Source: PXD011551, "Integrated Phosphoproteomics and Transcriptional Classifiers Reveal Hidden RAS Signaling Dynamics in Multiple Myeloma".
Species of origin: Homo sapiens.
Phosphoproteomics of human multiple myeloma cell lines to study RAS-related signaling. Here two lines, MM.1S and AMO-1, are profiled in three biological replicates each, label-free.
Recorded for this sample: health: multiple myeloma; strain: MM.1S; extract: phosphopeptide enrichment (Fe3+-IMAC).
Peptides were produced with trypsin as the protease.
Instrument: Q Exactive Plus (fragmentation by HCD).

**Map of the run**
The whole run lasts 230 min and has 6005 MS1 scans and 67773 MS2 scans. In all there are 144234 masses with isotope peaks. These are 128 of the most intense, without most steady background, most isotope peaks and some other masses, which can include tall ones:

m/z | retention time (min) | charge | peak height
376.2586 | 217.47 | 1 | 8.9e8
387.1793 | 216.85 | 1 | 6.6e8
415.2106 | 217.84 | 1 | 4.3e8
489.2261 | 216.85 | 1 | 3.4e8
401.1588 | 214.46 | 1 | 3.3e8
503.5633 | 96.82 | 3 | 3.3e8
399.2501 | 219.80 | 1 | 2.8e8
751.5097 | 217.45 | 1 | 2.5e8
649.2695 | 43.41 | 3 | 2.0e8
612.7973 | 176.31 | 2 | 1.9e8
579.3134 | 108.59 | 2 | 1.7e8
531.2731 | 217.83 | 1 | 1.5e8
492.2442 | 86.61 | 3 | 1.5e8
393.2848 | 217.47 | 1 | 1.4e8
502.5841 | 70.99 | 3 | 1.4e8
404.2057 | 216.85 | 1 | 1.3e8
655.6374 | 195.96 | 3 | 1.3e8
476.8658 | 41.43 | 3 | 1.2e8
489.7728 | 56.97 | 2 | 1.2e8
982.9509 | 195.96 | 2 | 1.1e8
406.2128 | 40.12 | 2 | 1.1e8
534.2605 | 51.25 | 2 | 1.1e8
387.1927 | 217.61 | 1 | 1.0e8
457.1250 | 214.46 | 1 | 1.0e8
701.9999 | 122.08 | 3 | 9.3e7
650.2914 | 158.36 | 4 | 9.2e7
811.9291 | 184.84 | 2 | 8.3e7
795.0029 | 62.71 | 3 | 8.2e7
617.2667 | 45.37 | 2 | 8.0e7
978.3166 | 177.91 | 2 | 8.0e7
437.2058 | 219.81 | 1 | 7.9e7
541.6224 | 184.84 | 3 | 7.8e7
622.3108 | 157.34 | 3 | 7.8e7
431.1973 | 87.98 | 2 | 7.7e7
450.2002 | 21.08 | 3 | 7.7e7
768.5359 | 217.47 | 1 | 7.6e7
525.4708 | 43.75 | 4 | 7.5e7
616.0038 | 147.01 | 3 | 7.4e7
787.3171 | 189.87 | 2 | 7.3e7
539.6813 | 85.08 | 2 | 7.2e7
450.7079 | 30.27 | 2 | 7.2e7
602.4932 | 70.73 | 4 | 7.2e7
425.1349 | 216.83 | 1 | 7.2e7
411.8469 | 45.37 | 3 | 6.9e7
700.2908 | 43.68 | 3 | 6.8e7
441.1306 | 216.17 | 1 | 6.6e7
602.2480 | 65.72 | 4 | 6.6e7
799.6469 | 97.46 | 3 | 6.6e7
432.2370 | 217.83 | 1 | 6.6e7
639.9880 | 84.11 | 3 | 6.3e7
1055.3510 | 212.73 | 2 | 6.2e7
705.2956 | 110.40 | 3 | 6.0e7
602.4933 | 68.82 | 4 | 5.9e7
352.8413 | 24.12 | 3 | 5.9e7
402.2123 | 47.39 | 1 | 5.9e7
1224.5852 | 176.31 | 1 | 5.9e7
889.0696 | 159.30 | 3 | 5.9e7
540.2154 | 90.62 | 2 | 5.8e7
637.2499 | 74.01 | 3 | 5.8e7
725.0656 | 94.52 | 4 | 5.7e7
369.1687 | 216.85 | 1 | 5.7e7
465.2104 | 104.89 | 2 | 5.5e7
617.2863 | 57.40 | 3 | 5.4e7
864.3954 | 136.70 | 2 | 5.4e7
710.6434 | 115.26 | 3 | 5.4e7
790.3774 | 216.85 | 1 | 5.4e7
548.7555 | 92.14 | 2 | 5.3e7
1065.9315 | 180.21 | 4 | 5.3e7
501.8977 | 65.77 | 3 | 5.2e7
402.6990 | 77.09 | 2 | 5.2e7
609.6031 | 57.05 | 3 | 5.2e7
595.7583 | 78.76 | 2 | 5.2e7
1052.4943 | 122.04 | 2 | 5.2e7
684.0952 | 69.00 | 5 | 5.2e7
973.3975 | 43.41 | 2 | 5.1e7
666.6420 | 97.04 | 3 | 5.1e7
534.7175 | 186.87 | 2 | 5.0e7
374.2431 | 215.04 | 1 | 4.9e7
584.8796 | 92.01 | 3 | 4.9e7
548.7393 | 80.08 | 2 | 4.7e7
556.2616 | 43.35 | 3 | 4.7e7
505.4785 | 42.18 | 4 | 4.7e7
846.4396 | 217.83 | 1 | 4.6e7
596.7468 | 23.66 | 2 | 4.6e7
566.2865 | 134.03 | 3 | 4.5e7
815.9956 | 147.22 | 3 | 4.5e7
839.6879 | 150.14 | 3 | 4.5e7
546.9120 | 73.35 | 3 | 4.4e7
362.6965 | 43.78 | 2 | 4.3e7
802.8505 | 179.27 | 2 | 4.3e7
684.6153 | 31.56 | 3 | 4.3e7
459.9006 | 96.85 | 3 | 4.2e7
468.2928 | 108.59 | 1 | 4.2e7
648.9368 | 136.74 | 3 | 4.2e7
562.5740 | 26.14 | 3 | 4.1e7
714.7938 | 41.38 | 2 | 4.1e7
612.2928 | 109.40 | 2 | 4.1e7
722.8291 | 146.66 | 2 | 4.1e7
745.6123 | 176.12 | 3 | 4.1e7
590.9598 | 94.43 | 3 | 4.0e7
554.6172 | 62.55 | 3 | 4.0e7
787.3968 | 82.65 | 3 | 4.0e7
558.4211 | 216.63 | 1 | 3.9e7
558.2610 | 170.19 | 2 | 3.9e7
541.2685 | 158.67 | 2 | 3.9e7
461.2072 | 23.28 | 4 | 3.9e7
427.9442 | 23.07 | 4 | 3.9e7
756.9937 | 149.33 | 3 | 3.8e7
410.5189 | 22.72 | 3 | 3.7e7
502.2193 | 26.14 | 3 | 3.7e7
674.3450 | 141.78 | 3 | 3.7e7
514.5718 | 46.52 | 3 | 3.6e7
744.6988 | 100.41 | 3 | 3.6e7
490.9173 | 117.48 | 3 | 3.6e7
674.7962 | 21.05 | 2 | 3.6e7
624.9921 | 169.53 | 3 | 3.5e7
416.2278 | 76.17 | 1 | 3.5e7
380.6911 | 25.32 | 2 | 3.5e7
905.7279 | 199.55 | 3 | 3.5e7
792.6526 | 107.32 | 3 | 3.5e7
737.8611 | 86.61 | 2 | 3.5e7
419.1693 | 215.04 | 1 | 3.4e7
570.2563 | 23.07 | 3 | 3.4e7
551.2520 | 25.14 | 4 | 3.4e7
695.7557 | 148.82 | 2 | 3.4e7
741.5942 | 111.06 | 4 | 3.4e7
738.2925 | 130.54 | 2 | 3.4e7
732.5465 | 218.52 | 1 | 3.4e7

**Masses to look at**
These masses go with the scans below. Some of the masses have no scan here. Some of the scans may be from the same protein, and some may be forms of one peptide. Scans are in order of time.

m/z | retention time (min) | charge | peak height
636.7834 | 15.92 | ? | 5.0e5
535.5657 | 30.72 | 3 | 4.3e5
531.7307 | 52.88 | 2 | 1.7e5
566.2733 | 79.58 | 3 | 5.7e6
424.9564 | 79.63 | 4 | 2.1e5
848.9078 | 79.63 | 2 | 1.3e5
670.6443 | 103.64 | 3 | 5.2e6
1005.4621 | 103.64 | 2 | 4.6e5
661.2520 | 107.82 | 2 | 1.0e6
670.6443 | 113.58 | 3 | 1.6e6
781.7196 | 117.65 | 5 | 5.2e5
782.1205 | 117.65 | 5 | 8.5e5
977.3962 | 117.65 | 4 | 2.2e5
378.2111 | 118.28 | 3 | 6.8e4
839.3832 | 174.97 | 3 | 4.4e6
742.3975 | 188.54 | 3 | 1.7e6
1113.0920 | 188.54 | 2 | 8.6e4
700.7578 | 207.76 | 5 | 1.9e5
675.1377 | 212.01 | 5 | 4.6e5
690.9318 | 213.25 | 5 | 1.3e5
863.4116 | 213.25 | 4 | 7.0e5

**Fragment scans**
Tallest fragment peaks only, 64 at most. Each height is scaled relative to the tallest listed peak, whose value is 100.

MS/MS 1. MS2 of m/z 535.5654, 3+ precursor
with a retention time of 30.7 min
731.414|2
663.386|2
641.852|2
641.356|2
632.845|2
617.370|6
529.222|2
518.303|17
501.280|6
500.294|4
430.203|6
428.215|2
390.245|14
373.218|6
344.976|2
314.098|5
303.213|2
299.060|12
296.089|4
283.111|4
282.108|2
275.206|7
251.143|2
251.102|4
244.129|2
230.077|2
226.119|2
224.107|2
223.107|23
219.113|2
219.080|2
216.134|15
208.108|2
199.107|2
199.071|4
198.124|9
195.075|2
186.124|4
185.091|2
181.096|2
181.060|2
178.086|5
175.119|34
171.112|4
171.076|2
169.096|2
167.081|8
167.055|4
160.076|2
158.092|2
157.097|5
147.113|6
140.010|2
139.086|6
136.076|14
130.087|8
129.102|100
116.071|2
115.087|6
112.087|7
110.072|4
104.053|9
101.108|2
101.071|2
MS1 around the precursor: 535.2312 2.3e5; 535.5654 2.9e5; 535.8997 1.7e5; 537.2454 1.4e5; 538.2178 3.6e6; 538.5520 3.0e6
Matched peaks: [(175.12, "y1 +R"), (303.21, "y2 +K"), (390.25, "y3 +S"), (518.30, "y4 +Q"), (617.37, "y5 +V"), (731.41, "y6 +N"), (216.13, "b2 +SK"), (158.09, "y1-NH3"), (373.22, "y3-NH3"), (500.29, "y4-H2O"), (501.28, "y4-NH3"), (251.14, "y4-NH3²⁺"), (198.12, "b2-H2O"), (199.11, "b2-NH3"), (529.22, "p-H2O³⁺"), (101.07, "immonium Q"), (101.11, "immonium K"), (104.05, "immonium M"), (112.09, "immonium R-NH3")]
Interpretation: SKS[+79.9663]EDMDNVQSKR isolated at M+1 [more likely than not, 75%]; else S[+79.9663]KSEDMDNVQSKR isolated at M+1 [less likely, 20%]

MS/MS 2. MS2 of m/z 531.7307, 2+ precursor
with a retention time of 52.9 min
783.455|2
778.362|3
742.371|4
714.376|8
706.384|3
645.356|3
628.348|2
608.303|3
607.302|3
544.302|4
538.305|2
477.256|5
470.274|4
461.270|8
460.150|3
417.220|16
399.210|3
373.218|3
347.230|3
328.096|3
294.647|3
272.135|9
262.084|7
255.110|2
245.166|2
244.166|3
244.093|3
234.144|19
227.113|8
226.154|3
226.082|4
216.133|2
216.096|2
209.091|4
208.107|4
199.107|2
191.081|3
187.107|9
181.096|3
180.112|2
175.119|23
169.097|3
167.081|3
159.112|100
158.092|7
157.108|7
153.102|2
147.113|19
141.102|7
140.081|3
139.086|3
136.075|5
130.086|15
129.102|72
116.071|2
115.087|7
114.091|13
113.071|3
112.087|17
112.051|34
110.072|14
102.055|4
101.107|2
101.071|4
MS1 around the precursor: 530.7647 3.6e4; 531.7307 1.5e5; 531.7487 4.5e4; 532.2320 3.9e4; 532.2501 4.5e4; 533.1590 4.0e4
Matched peaks: [(147.11, "y1 +K"), (234.14, "y2 +S"), (347.23, "y3 +L"), (461.27, "y4 +N"), (608.30, "y5 +M[+15.9949]"), (187.11, "b2 +SV"), (129.10, "y1-H2O"), (130.09, "y1-NH3"), (216.13, "y2-H2O"), (645.36, "y6-CH4SO"), (169.10, "b2-H2O"), (159.11, "a2"), (101.11, "immonium K")]
Interpretation: SVS[+79.9663]TM[+15.9949]NLSK [more likely than not, 80%]; else SVST[+79.9663]M[+15.9949]NLSK [less likely, 10%]; else S[+79.9663]VSTM[+15.9949]NLSK [less likely, 10%]

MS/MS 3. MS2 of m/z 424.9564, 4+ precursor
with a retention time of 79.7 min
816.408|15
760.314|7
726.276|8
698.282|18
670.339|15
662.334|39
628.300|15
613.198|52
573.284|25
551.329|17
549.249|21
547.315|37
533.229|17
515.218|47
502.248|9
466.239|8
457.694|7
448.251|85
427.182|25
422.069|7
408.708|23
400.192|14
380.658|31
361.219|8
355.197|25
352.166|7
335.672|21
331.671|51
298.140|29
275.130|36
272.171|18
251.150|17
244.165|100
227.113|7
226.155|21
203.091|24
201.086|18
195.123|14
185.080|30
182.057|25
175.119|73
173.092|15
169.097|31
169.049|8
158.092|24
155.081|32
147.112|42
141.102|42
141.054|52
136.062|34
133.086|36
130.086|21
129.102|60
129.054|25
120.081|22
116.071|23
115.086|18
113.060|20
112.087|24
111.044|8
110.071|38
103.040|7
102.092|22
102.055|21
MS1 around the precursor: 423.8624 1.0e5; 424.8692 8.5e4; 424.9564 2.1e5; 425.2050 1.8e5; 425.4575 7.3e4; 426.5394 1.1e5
Matched peaks: [(147.11, "y1 +K"), (244.17, "y2 +P"), (502.25, "y4 +EE"), (573.28, "y5 +A"), (670.34, "y6 +P"), (335.67, "y6²⁺"), (251.15, "b2 +IH"), (760.31, "b6"), (380.66, "b6²⁺"), (457.69, "b8²⁺ +PG"), (129.10, "y1-H2O"), (130.09, "y1-NH3"), (226.16, "y2-H2O"), (355.20, "y3-H2O"), (195.12, "b3-H2O²⁺"), (547.32, "b5-H3PO4"), (662.33, "b6-H3PO4"), (331.67, "b6-H3PO4²⁺"), (816.41, "b8-H3PO4"), (408.71, "b8-H3PO4²⁺"), (298.14, "internal PAE"), (427.18, "internal PAEE"), (102.06, "immonium E"), (110.07, "immonium H"), (112.09, "immonium R-NH3")]
Interpretation: IHRAS[+79.9663]DPGLPAEEPK [almost certain, 99%]

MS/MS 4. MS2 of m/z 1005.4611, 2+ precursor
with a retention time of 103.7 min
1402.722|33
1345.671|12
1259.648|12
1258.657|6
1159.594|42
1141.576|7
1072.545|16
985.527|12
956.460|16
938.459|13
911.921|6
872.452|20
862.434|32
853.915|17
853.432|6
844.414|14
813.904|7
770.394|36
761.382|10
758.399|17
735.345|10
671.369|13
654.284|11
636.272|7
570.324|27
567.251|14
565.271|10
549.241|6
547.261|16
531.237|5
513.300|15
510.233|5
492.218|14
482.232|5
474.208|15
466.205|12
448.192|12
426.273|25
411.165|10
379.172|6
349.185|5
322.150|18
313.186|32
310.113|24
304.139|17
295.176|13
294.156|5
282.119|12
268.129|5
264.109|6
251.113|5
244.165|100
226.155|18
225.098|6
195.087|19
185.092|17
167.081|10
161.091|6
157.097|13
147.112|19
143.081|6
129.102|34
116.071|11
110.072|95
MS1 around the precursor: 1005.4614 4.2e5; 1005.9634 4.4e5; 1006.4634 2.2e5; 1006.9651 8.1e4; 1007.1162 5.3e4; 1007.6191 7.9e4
Matched peaks: [(147.11, "y1 +K"), (244.17, "y2 +P"), (411.17, "y3 +S[+79.9663]"), (510.23, "b5"), (567.25, "b6 +G"), (654.28, "b7 +S"), (129.10, "y1-H2O"), (226.16, "y2-H2O"), (313.19, "y3-H3PO4"), (426.27, "y4-H3PO4"), (513.30, "y5-H3PO4"), (570.32, "y6-H3PO4"), (671.37, "y7-H3PO4"), (758.40, "y8-H3PO4"), (872.45, "y9-H3PO4"), (985.53, "y10-H3PO4"), (1159.59, "y12-H3PO4"), (1258.66, "y13-H3PO4"), (1402.72, "y15-H3PO4"), (770.39, "y16-H3PO4²⁺"), (813.90, "y17-H3PO4²⁺"), (862.43, "y18-H3PO4²⁺"), (268.13, "b3-H2O"), (492.22, "b5-H2O"), (549.24, "b6-H2O"), (636.27, "b7-H2O"), (735.35, "b8-H2O"), (161.09, "a2"), (482.23, "a5"), (157.10, "internal PS-CO"), (167.08, "internal PS-H2O"), (185.09, "internal PS"), (195.09, "internal HG"), (225.10, "internal SH"), (264.11, "internal SHG-H2O"), (282.12, "internal SHG"), (304.14, "internal PSH-H2O"), (322.15, "internal PSH"), (379.17, "internal PSHG"), (466.21, "internal PSHGS"), (565.27, "internal PSHGSV"), (110.07, "immonium H")]
Interpretation: STPSHGSVSSLNSTGSLS[+79.9663]PK [almost certain, 99%]

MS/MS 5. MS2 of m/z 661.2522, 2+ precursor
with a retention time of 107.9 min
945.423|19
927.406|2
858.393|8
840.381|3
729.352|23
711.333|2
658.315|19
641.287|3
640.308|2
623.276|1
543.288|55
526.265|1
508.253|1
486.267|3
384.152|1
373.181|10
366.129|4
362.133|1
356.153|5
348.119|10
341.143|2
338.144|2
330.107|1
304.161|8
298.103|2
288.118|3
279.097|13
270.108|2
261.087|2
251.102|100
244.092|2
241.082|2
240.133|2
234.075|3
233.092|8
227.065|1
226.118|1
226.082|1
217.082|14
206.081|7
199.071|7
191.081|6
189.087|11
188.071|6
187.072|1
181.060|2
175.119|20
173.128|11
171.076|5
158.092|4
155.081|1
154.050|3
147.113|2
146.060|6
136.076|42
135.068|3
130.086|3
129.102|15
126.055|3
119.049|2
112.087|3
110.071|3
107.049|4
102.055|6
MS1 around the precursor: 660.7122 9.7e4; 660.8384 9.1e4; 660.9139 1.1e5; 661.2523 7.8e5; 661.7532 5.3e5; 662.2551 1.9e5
Matched peaks: [(175.12, "y1 +R"), (304.16, "y2 +E"), (279.10, "b2 +DY"), (366.13, "b3 +S"), (158.09, "y1-NH3"), (373.18, "y3-H3PO4"), (486.27, "y4-H3PO4"), (543.29, "y5-H3PO4"), (658.32, "y6-H3PO4"), (729.35, "y7-H3PO4"), (858.39, "y8-H3PO4"), (945.42, "y9-H3PO4"), (261.09, "b2-H2O"), (348.12, "b3-H2O"), (251.10, "a2"), (187.07, "internal AD"), (189.09, "internal SE-CO"), (199.07, "internal SE-H2O"), (217.08, "internal SE"), (244.09, "internal ADG"), (270.11, "internal SEA-H2O"), (288.12, "internal SEA"), (102.06, "immonium E"), (112.09, "immonium R-NH3"), (136.08, "immonium Y")]
Interpretation: DYSEADGLS[+79.9663]ER [almost certain, 98%]

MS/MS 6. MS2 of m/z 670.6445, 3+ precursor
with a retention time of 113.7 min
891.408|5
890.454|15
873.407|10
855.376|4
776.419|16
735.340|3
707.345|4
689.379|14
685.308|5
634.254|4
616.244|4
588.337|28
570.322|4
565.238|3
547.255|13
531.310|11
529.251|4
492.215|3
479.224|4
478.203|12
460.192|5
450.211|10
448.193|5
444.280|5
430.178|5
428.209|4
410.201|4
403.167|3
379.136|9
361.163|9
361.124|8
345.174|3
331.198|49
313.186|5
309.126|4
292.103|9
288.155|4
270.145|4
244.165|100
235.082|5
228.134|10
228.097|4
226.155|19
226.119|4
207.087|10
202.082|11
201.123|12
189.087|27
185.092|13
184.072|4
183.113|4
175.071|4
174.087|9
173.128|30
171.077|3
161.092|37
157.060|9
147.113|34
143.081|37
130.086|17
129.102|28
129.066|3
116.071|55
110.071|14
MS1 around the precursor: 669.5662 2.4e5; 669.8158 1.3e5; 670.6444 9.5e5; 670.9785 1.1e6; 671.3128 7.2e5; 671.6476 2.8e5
Matched peaks: [(147.11, "y1 +K"), (244.17, "y2 +P"), (331.20, "y3 +S"), (444.28, "y4 +L"), (531.31, "y5 +S"), (588.34, "y6 +G"), (689.38, "y7 +T"), (776.42, "y8 +S"), (890.45, "y9 +N"), (189.09, "b2 +ST"), (129.10, "y1-H2O"), (130.09, "y1-NH3"), (226.16, "y2-H2O"), (313.19, "y3-H2O"), (570.32, "y6-H2O"), (171.08, "b2-H2O"), (492.22, "b5-H2O"), (735.34, "b8-H2O"), (161.09, "a2"), (173.13, "internal SL-CO"), (174.09, "internal NS-CO"), (183.11, "internal SL-H2O"), (184.07, "internal NS-H2O"), (185.09, "internal PS"), (201.12, "internal SL"), (202.08, "internal NS"), (228.13, "internal LN"), (270.15, "internal SLS-H2O"), (288.16, "internal SLS"), (110.07, "immonium H")]
Interpretation: STPSHGSVS[+79.9663]SLNSTGSLSPK [less likely, 35%]; else STPSHGS[+79.9663]VSSLNSTGSLSPK [less likely, 30%]; else STPSHGSVSS[+79.9663]LNSTGSLSPK [less likely, 20%]; else STPS[+79.9663]HGSVSSLNSTGSLSPK [less likely, 10%]

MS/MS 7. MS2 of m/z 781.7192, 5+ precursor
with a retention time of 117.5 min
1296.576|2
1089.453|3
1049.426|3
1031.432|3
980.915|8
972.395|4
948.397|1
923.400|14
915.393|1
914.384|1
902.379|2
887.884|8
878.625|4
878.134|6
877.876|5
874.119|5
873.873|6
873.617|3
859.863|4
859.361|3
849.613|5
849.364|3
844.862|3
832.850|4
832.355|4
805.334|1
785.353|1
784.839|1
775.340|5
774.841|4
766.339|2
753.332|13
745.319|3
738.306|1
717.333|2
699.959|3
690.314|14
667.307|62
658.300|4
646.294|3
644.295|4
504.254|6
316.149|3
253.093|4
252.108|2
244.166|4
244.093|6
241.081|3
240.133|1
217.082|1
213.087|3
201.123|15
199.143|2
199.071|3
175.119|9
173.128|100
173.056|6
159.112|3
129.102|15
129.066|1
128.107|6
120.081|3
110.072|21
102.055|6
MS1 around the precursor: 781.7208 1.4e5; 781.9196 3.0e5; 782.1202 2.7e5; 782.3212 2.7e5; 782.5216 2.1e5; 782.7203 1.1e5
Matched peaks: [(175.12, "y1 +R"), (504.25, "y5"), (690.31, "y7 +GE"), (805.33, "y8 +D"), (1049.43, "y10 +DE"), (667.31, "y12²⁺ +KR"), (753.33, "y14²⁺ +GD"), (859.36, "y16²⁺ +PD"), (887.88, "y17²⁺ +G"), (923.40, "y18²⁺ +A"), (980.92, "y19²⁺ +D"), (699.96, "y20³⁺ +H"), (201.12, "b2 +SL"), (316.15, "b3 +D"), (658.30, "y12-H2O²⁺"), (914.38, "y18-H2O²⁺"), (972.40, "y19-NH3²⁺"), (173.13, "a2"), (129.07, "internal GA"), (173.06, "internal DG"), (199.07, "internal SE-H2O"), (213.09, "internal PD"), (217.08, "internal SE"), (244.09, "internal EN"), (252.11, "internal NH"), (253.09, "internal HD"), (102.06, "immonium E"), (110.07, "immonium H"), (120.08, "immonium F"), (859.86, "y16²⁺ iso1")]
Interpretation: SLDGAEFS[+79.9663]RPAS[+79.9663]VSENHDAGPDGDKRDEDGESGGQR [less likely, 30%]; else SLDGAEFS[+79.9663]RPASVS[+79.9663]ENHDAGPDGDKRDEDGESGGQR [less likely, 30%]; else SLDGAEFSRPAS[+79.9663]VS[+79.9663]ENHDAGPDGDKRDEDGESGGQR [less likely, 25%]

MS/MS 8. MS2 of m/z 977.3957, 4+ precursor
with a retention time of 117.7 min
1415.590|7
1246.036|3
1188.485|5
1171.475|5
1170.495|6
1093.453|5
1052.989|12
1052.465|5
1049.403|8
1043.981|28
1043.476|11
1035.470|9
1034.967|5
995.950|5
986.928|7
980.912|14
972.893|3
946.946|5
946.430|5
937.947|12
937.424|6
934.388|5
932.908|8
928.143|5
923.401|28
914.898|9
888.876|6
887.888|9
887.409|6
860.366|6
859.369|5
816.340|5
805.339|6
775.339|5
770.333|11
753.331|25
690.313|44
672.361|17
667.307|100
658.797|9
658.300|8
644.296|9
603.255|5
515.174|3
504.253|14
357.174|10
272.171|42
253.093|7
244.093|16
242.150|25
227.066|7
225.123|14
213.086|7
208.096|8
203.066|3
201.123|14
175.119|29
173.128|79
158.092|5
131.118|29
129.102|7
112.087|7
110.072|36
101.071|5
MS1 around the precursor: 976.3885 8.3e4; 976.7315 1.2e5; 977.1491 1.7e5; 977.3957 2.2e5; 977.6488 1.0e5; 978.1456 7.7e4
Matched peaks: [(175.12, "y1 +R"), (504.25, "y5"), (690.31, "y7 +GE"), (805.34, "y8 +D"), (934.39, "y9 +E"), (1049.40, "y10 +D"), (603.26, "y11²⁺ +R"), (667.31, "y12²⁺ +K"), (753.33, "y14²⁺ +GD"), (859.37, "y16²⁺ +PD"), (887.89, "y17²⁺ +G"), (923.40, "y18²⁺ +A"), (980.91, "y19²⁺ +D"), (1171.48, "y22²⁺ +EN[+0.9840]H"), (201.12, "b2 +SL"), (158.09, "y1-NH3"), (1188.49, "y11-NH3"), (658.30, "y12-H2O²⁺"), (658.80, "y12-NH3²⁺"), (914.90, "y18-NH3²⁺"), (173.13, "a2"), (972.89, "p-NH3⁴⁺"), (213.09, "internal PD"), (244.09, "internal DGA"), (253.09, "internal N[+0.9840]H"), (357.17, "internal LDGA"), (101.07, "immonium Q"), (110.07, "immonium H"), (112.09, "immonium R-NH3")]
Interpretation: SLDGAEFS[+79.9663]RPAS[+79.9663]VSEN[+0.9840]HDAGPDGDKRDEDGESGGQR isolated at M+1 [about even, 55%]; else SLDGAEFSRPAS[+79.9663]VS[+79.9663]ENHDAGPDGDKRDEDGESGGQR isolated at M+2 [less likely, 15%]; else SLDGAEFS[+79.9663]RPAS[+79.9663]VSENHDAGPDGDKRDEDGESGGQR isolated at M+2 [less likely, 10%]; else SLDGAEFS[+79.9663]RPASVS[+79.9663]ENHDAGPDGDKRDEDGESGGQR isolated at M+2 [less likely, 10%]

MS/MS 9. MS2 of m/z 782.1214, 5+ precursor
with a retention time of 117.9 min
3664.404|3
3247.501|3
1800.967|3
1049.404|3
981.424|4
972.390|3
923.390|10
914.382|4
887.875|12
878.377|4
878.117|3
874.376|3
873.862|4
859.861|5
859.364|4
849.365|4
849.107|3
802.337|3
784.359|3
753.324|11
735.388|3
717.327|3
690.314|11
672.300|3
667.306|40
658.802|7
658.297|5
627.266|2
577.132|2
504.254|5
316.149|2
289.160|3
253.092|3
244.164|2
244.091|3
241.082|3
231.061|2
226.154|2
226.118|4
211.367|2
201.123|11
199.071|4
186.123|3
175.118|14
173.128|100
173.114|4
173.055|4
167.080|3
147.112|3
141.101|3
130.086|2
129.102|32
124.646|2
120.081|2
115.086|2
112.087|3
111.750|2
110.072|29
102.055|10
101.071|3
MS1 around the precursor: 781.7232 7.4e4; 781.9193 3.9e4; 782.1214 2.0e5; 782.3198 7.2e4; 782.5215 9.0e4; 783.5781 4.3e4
Matched peaks: [(175.12, "y1 +R"), (504.25, "y5"), (690.31, "y7 +GE"), (1049.40, "y10 +DED"), (667.31, "y12²⁺ +KR"), (753.32, "y14²⁺ +GD"), (859.36, "y16²⁺ +PD"), (887.88, "y17²⁺ +G"), (923.39, "y18²⁺ +A"), (201.12, "b2 +SL"), (316.15, "b3 +D"), (672.30, "y7-H2O"), (658.30, "y12-H2O²⁺"), (658.80, "y12-NH3²⁺"), (802.34, "y15-NH3²⁺"), (914.38, "y18-H2O²⁺"), (972.39, "y19-NH3²⁺"), (981.42, "b18-H3PO4²⁺"), (173.13, "a2"), (173.06, "internal DG"), (226.12, "internal AGP"), (244.09, "internal EN"), (253.09, "internal HD"), (101.07, "immonium Q"), (102.06, "immonium E"), (110.07, "immonium H"), (112.09, "immonium R-NH3"), (120.08, "immonium F"), (859.86, "y16²⁺ iso1")]
Interpretation: SLDGAEFS[+79.9663]RPAS[+79.9663]VSENHDAGPDGDKRDEDGESGGQR isolated at M+2 [less likely, 30%]; else SLDGAEFS[+79.9663]RPASVS[+79.9663]ENHDAGPDGDKRDEDGESGGQR isolated at M+2 [less likely, 30%]; else SLDGAEFSRPAS[+79.9663]VS[+79.9663]ENHDAGPDGDKRDEDGESGGQR isolated at M+2 [less likely, 25%]

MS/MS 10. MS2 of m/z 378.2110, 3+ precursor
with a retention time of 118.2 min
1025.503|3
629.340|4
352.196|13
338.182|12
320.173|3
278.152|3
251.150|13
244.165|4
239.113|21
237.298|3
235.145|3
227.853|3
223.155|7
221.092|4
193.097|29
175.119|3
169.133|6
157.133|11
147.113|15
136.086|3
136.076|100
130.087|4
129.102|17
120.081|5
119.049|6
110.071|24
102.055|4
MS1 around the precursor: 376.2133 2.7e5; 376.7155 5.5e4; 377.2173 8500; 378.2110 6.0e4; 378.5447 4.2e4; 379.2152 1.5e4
Matched peaks: [(147.11, "y1 +K"), (244.17, "y2 +P"), (235.15, "y4²⁺ +QP"), (129.10, "b2²⁺ +KK"), (130.09, "y1-NH3"), (136.08, "immonium Y")]
Interpretation: KKYM[+15.9949]PQPPK [about even, 45%]; else another sequence or form [about even, 55%]

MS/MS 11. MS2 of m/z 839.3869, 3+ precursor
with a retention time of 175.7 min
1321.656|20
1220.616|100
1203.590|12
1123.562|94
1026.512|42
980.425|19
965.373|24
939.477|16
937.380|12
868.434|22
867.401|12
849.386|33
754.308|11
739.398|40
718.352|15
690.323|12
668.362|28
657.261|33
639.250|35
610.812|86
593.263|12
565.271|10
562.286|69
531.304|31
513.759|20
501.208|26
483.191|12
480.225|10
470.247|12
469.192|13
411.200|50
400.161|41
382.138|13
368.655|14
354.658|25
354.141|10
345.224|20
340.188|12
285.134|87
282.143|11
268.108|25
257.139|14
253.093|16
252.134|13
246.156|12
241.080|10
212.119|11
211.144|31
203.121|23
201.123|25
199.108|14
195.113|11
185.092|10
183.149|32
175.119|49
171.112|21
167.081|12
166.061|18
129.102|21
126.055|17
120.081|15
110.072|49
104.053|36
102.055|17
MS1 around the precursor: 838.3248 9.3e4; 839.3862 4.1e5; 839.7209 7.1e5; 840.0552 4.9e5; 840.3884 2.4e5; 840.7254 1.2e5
Matched peaks: [(175.12, "y1 +R"), (345.22, "y3 +AV"), (531.30, "y4 +W"), (668.36, "y5 +H"), (739.40, "y6 +A"), (868.43, "y7 +E"), (939.48, "y8 +A"), (470.25, "y8²⁺"), (1026.51, "y9 +S"), (513.76, "y9²⁺"), (1123.56, "y10 +P"), (562.29, "y10²⁺"), (1220.62, "y11 +P"), (610.81, "y11²⁺"), (1321.66, "y12 +T"), (285.13, "b2 +FH"), (400.16, "b3 +D"), (501.21, "b4 +T"), (965.37, "b8"), (483.19, "b8²⁺"), (1203.59, "y11-NH3"), (657.26, "b6-H3PO4"), (754.31, "b7-H3PO4"), (867.40, "b8-H3PO4"), (257.14, "a2"), (937.38, "a8"), (167.08, "internal PS-H2O"), (171.11, "internal AV"), (183.15, "internal PL-CO"), (185.09, "internal PS"), (195.11, "internal PP"), (199.11, "internal TP"), (201.12, "internal VT"), (211.14, "internal PL"), (253.09, "internal HD"), (282.14, "internal PPS"), (354.14, "internal HDT"), (593.26, "internal PSAEAH"), (102.06, "immonium E"), (104.05, "immonium M"), (110.07, "immonium H"), (120.08, "immonium F")]
Interpretation: FHDTSS[+79.9663]PLMVTPPSAEAHWAVR [more likely than not, 70%]; else FHDTS[+79.9663]SPLMVTPPSAEAHWAVR [less likely, 30%]

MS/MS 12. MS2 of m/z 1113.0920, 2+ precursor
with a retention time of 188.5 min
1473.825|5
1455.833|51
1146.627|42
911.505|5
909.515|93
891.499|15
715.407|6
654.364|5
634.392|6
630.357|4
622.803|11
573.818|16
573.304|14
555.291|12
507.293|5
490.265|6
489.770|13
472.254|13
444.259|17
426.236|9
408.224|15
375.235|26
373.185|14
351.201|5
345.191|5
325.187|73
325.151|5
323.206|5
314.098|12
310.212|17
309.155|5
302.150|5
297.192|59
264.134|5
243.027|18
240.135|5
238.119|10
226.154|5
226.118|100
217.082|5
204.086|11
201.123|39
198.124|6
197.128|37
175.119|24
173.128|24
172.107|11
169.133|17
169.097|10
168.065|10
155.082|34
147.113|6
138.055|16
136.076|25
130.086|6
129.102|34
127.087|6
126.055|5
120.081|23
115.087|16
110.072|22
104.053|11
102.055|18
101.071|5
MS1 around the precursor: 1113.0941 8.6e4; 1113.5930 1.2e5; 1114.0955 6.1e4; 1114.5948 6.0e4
Matched peaks: [(175.12, "y1 +R"), (375.24, "y3 +SL"), (490.27, "y4 +D"), (715.41, "y6 +PK"), (909.52, "y8 +PP"), (622.80, "y11²⁺ +PAS[+79.9663]"), (201.12, "b2 +TV"), (573.30, "b6"), (472.25, "y4-H2O"), (891.50, "y8-H2O"), (1146.63, "y11-H3PO4"), (573.82, "y11-H3PO4²⁺"), (630.36, "y12-H3PO4²⁺"), (1455.83, "y14-H3PO4"), (555.29, "b6-H2O"), (654.36, "b7-H2O"), (173.13, "a2"), (226.12, "internal PGA"), (302.15, "internal FPG"), (310.21, "internal PVL"), (323.21, "internal PPK"), (325.19, "internal PGAV"), (373.19, "internal FPGA"), (120.08, "immonium F")]
Interpretation: TVFPGAVPVLPAS[+79.9663]PPPKDSLR [almost certain, 99%]

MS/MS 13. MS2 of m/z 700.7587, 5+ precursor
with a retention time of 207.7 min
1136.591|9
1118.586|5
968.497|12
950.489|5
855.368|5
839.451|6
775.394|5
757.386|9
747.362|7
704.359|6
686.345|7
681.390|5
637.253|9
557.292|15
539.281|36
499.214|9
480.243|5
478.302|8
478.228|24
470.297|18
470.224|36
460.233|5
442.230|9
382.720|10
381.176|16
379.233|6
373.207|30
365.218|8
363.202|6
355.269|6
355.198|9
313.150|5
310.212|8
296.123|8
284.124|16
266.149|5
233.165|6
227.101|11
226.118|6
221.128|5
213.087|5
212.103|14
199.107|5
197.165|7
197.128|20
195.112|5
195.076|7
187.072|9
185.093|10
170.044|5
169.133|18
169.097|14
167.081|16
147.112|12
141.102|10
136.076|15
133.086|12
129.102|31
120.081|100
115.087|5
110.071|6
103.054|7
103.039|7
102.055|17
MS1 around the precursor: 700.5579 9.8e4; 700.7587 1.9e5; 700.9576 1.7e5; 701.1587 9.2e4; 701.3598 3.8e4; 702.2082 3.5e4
Matched peaks: [(147.11, "y1 +K"), (373.21, "y3 +PE"), (637.25, "y5 +PS[+79.9663]"), (855.37, "y7 +AF"), (355.27, "b3 +KIL"), (470.30, "b4 +D"), (681.39, "b6 +PN"), (839.45, "b8 +TG"), (968.50, "b9 +E"), (1136.59, "b11 +PA"), (129.10, "y1-H2O"), (355.20, "y3-H2O"), (442.23, "y4-H3PO4"), (539.28, "y5-H3PO4"), (686.35, "y6-H3PO4"), (757.39, "y7-H3PO4"), (169.13, "b3-H2O²⁺"), (382.72, "b7-H2O²⁺"), (950.49, "b9-H2O"), (1118.59, "b11-H2O"), (141.10, "internal PA-CO"), (167.08, "internal SP-H2O"), (169.10, "internal PA"), (185.09, "internal SP"), (187.07, "internal GE"), (195.11, "internal PP"), (197.13, "internal PV"), (199.11, "internal EP-CO"), (212.10, "internal PN"), (213.09, "internal DP"), (227.10, "internal EP"), (266.15, "internal PAP"), (284.12, "internal GEP"), (310.21, "internal PVL"), (313.15, "internal PNT"), (363.20, "internal PPPA"), (365.22, "internal PAPV"), (381.18, "internal PPAD"), (470.22, "internal PADVS"), (478.23, "internal PPPAD"), (478.30, "internal PAPVL"), (480.24, "internal PPADV"), (499.21, "internal PNTGE"), (102.06, "immonium E"), (120.08, "immonium F")]
Interpretation: KILDPNTGEPAPVLSSPPPADVSTFLAFPS[+79.9663]PEK isolated at M+1 [about even, 60%]; else KILDPNTGEPAPVLSSPPPADVST[+79.9663]FLAFPSPEK isolated at M+1 [less likely, 15%]; else KILDPNTGEPAPVLSS[+79.9663]PPPADVSTFLAFPSPEK isolated at M+1 [less likely, 10%]; else another sequence or form [less likely, 15%]

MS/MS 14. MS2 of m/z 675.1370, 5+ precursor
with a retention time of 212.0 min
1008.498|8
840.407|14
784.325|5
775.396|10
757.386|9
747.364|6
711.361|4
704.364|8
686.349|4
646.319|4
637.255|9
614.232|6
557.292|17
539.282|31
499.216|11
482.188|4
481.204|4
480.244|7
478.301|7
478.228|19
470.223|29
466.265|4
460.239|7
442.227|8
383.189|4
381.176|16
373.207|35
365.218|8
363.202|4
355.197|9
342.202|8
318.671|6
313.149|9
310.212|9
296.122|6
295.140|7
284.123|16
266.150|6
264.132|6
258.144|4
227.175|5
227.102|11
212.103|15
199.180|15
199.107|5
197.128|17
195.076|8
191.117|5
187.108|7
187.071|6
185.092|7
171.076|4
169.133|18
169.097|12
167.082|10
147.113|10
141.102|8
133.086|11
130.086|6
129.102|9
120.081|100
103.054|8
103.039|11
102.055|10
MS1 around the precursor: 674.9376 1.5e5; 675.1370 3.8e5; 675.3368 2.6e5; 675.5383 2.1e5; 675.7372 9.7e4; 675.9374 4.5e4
Matched peaks: [(147.11, "y1 +K"), (373.21, "y3 +PE"), (187.11, "y3²⁺"), (460.24, "y4 +S"), (557.29, "y5 +P"), (704.36, "y6 +F"), (775.40, "y7 +A"), (227.18, "b2 +IL"), (342.20, "b3 +D"), (711.36, "b7"), (840.41, "b8 +E"), (1008.50, "b10 +PA"), (129.10, "y1-H2O"), (130.09, "y1-NH3"), (258.14, "y2-H2O"), (355.20, "y3-H2O"), (442.23, "y4-H2O"), (539.28, "y5-H2O"), (686.35, "y6-H2O"), (757.39, "y7-H2O"), (199.18, "a2"), (141.10, "internal PA-CO"), (167.08, "internal PS-H2O"), (169.10, "internal PA"), (169.13, "internal PV-CO"), (185.09, "internal PS"), (187.07, "internal GE"), (197.13, "internal PV"), (199.11, "internal EP-CO"), (212.10, "internal PN"), (227.10, "internal EP"), (266.15, "internal PAP"), (284.12, "internal GEP"), (295.14, "internal PNT-H2O"), (310.21, "internal PVL"), (313.15, "internal PNT"), (363.20, "internal PPPA"), (365.22, "internal PAPV"), (381.18, "internal PPAD"), (383.19, "internal PADV"), (470.22, "internal PADVS"), (478.23, "internal PPPAD"), (478.30, "internal PAPVL"), (480.24, "internal PPADV"), (499.22, "internal PNTGE"), (102.06, "immonium E"), (120.08, "immonium F")]
Interpretation: ILDPNTGEPAPVLSS[+79.9663]PPPADVSTFLAFPSPEK isolated at M+1 [about even, 55%]; else ILDPNTGEPAPVLS[+79.9663]SPPPADVSTFLAFPSPEK isolated at M+1 [less likely, 15%]; else ILDPNTGEPAPVLSSPPPADVS[+79.9663]TFLAFPSPEK isolated at M+1 [less likely, 10%]; else ILDPNTGEPAPVLSSPPPADVSTFLAFPS[+79.9663]PEK isolated at M+1 [less likely, 5%]; else another sequence or form [less likely, 15%]

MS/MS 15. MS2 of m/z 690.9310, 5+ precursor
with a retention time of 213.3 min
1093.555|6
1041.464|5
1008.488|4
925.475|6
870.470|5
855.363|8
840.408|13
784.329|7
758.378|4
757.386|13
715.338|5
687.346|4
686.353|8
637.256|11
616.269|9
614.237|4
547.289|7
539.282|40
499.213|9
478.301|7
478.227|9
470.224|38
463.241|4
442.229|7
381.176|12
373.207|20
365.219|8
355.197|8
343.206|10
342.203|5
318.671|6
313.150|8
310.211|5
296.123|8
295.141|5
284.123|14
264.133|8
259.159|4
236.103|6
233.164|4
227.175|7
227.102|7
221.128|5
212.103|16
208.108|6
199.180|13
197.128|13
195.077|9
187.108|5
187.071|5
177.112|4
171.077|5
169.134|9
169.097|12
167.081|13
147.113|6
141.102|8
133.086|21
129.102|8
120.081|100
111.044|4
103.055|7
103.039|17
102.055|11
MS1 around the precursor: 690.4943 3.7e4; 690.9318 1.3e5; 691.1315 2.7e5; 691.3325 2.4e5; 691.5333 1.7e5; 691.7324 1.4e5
Matched peaks: [(147.11, "y1 +K"), (373.21, "y3 +PE"), (187.11, "y3²⁺"), (637.26, "y5 +PS[+79.9663]"), (784.33, "y6 +F"), (855.36, "y7 +A"), (227.18, "b2 +IL"), (342.20, "b3 +D"), (840.41, "b8"), (1008.49, "b10 +PA"), (129.10, "y1-H2O"), (355.20, "y3-H2O"), (442.23, "y4-H3PO4"), (539.28, "y5-H3PO4"), (686.35, "y6-H3PO4"), (757.39, "y7-H3PO4"), (870.47, "y8-H3PO4"), (199.18, "a2"), (141.10, "internal PA-CO"), (169.10, "internal PA"), (169.13, "internal PV-CO"), (187.07, "internal GE"), (197.13, "internal PV"), (212.10, "internal PN"), (227.10, "internal EP"), (284.12, "internal GEP"), (295.14, "internal PNT-H2O"), (310.21, "internal PVL"), (313.15, "internal PNT"), (365.22, "internal PAPV"), (381.18, "internal PPAD"), (470.22, "internal PADVS"), (478.23, "internal PPPAD"), (478.30, "internal PAPVL"), (499.21, "internal PNTGE"), (102.06, "immonium E"), (120.08, "immonium F")]
Interpretation: ILDPNTGEPAPVLSS[+79.9663]PPPADVSTFLAFPS[+79.9663]PEK [about even, 45%]; else ILDPNTGEPAPVLSSPPPADVS[+79.9663]TFLAFPS[+79.9663]PEK [less likely, 20%]; else ILDPNTGEPAPVLSSPPPADVST[+79.9663]FLAFPS[+79.9663]PEK [less likely, 10%]; else ILDPNTGEPAPVLS[+79.9663]SPPPADVSTFLAFPS[+79.9663]PEK [less likely, 10%]

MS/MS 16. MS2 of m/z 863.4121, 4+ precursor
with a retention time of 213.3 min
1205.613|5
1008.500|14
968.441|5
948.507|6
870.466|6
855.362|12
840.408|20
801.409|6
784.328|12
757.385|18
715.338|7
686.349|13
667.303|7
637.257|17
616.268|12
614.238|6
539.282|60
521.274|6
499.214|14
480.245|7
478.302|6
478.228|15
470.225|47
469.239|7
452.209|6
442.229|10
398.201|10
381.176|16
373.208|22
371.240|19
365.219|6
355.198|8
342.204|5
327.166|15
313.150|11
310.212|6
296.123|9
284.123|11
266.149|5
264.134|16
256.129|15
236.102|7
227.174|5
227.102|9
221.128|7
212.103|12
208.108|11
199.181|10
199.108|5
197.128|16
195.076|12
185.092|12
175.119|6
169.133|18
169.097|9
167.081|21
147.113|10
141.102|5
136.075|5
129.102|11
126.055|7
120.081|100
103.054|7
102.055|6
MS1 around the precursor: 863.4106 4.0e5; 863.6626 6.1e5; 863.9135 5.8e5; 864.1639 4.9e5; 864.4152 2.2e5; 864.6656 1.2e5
Matched peaks: [(147.11, "y1 +K"), (373.21, "y3 +PE"), (637.26, "y5 +PS[+79.9663]"), (784.33, "y6 +F"), (855.36, "y7 +A"), (968.44, "y8 +L"), (227.17, "b2 +IL"), (342.20, "b3 +D"), (840.41, "b8"), (1008.50, "b10 +PA"), (129.10, "y1-H2O"), (355.20, "y3-H2O"), (442.23, "y4-H3PO4"), (539.28, "y5-H3PO4"), (686.35, "y6-H3PO4"), (757.39, "y7-H3PO4"), (870.47, "y8-H3PO4"), (1205.61, "y11-H3PO4"), (199.18, "a2"), (141.10, "internal PA-CO"), (169.10, "internal PA"), (169.13, "internal PV-CO"), (197.13, "internal PV"), (199.11, "internal EP-CO"), (212.10, "internal PN"), (227.10, "internal EP"), (266.15, "internal PAP"), (284.12, "internal GEP"), (310.21, "internal PVL"), (313.15, "internal PNT"), (365.22, "internal PAPV"), (381.18, "internal PPAD"), (470.23, "internal PADVS"), (478.23, "internal PPPAD"), (478.30, "internal PAPVL"), (480.25, "internal PPADV"), (499.21, "internal PNTGE"), (102.06, "immonium E"), (120.08, "immonium F")]
Interpretation: ILDPNTGEPAPVLSS[+79.9663]PPPADVSTFLAFPS[+79.9663]PEK [more likely than not, 65%]; else ILDPNTGEPAPVLS[+79.9663]SPPPADVSTFLAFPS[+79.9663]PEK [less likely, 15%]; else another sequence or form [less likely, 20%]

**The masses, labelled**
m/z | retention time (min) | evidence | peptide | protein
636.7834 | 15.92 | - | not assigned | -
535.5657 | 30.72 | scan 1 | SKS[+79.9663]EDMDNVQSKR isolated at M+1 (site uncertain) | ATF7IP
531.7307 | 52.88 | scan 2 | SVS[+79.9663]TM[+15.9949]NLSK (site uncertain) | MAP7
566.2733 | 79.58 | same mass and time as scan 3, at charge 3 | IHRAS[+79.9663]DPGLPAEEPK | CAD
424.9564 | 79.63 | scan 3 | IHRAS[+79.9663]DPGLPAEEPK | CAD
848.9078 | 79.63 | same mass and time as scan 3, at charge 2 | IHRAS[+79.9663]DPGLPAEEPK | CAD
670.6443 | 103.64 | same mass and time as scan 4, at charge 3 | STPSHGSVSSLNSTGSLS[+79.9663]PK | EPS15L1
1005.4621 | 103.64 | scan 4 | STPSHGSVSSLNSTGSLS[+79.9663]PK | EPS15L1
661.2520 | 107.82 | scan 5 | DYSEADGLS[+79.9663]ER | EPB41L1
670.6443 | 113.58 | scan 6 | STPSHGSVS[+79.9663]SLNSTGSLSPK (site uncertain) | EPS15L1
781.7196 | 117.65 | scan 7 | SLDGAEFS[+79.9663]RPAS[+79.9663]VSENHDAGPDGDKRDEDGESGGQR (site uncertain) | EPB41L1
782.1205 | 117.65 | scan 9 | SLDGAEFS[+79.9663]RPAS[+79.9663]VSENHDAGPDGDKRDEDGESGGQR isolated at M+2 (site uncertain) | EPB41L1
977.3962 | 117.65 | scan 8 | SLDGAEFS[+79.9663]RPAS[+79.9663]VSEN[+0.9840]HDAGPDGDKRDEDGESGGQR isolated at M+1 (modification uncertain) | EPB41L1
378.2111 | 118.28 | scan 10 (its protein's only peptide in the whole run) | KKYM[+15.9949]PQPPK (only a guess) | ADAMTS16, if the peptide is right (rests on one peptide)
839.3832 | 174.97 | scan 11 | FHDTSS[+79.9663]PLMVTPPSAEAHWAVR (site uncertain) | EPS15L1
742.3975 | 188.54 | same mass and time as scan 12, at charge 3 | TVFPGAVPVLPAS[+79.9663]PPPKDSLR | EPS15L1
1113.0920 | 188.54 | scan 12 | TVFPGAVPVLPAS[+79.9663]PPPKDSLR | EPS15L1
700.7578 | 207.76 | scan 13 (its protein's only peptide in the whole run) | KILDPNTGEPAPVLSSPPPADVSTFLAFPS[+79.9663]PEK isolated at M+1 (site uncertain) | RANGAP1 (rests on one peptide)
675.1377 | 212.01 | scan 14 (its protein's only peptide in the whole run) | ILDPNTGEPAPVLSS[+79.9663]PPPADVSTFLAFPSPEK isolated at M+1 (site uncertain) | RANGAP1 (rests on one peptide)
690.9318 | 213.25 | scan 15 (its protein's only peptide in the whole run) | ILDPNTGEPAPVLSS[+79.9663]PPPADVSTFLAFPS[+79.9663]PEK (site uncertain) | RANGAP1 (rests on one peptide)
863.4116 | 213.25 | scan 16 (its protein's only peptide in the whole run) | ILDPNTGEPAPVLSS[+79.9663]PPPADVSTFLAFPS[+79.9663]PEK (site uncertain) | RANGAP1 (rests on one peptide)

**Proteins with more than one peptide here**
- Scans 4, 6, 11 and 12: 3 peptides of Epidermal growth factor receptor substrate 15-like 1 (EPS15L1, Q9UBC2). These scans cover residues 103-124 and 217-257 of its 864 residues.
- Scans 5, 7, 8 and 9: 2 peptides of Band 4.1-like protein 1 (EPB41L1, Q9H4G0). These scans cover residues 67-77 and 430-465 of its 881 residues.
- Scans 13, 14, 15 and 16: 2 peptides of Ran GTPase-activating protein 1 (RANGAP1, P46060). These scans cover residues 413-445 of its 587 residues.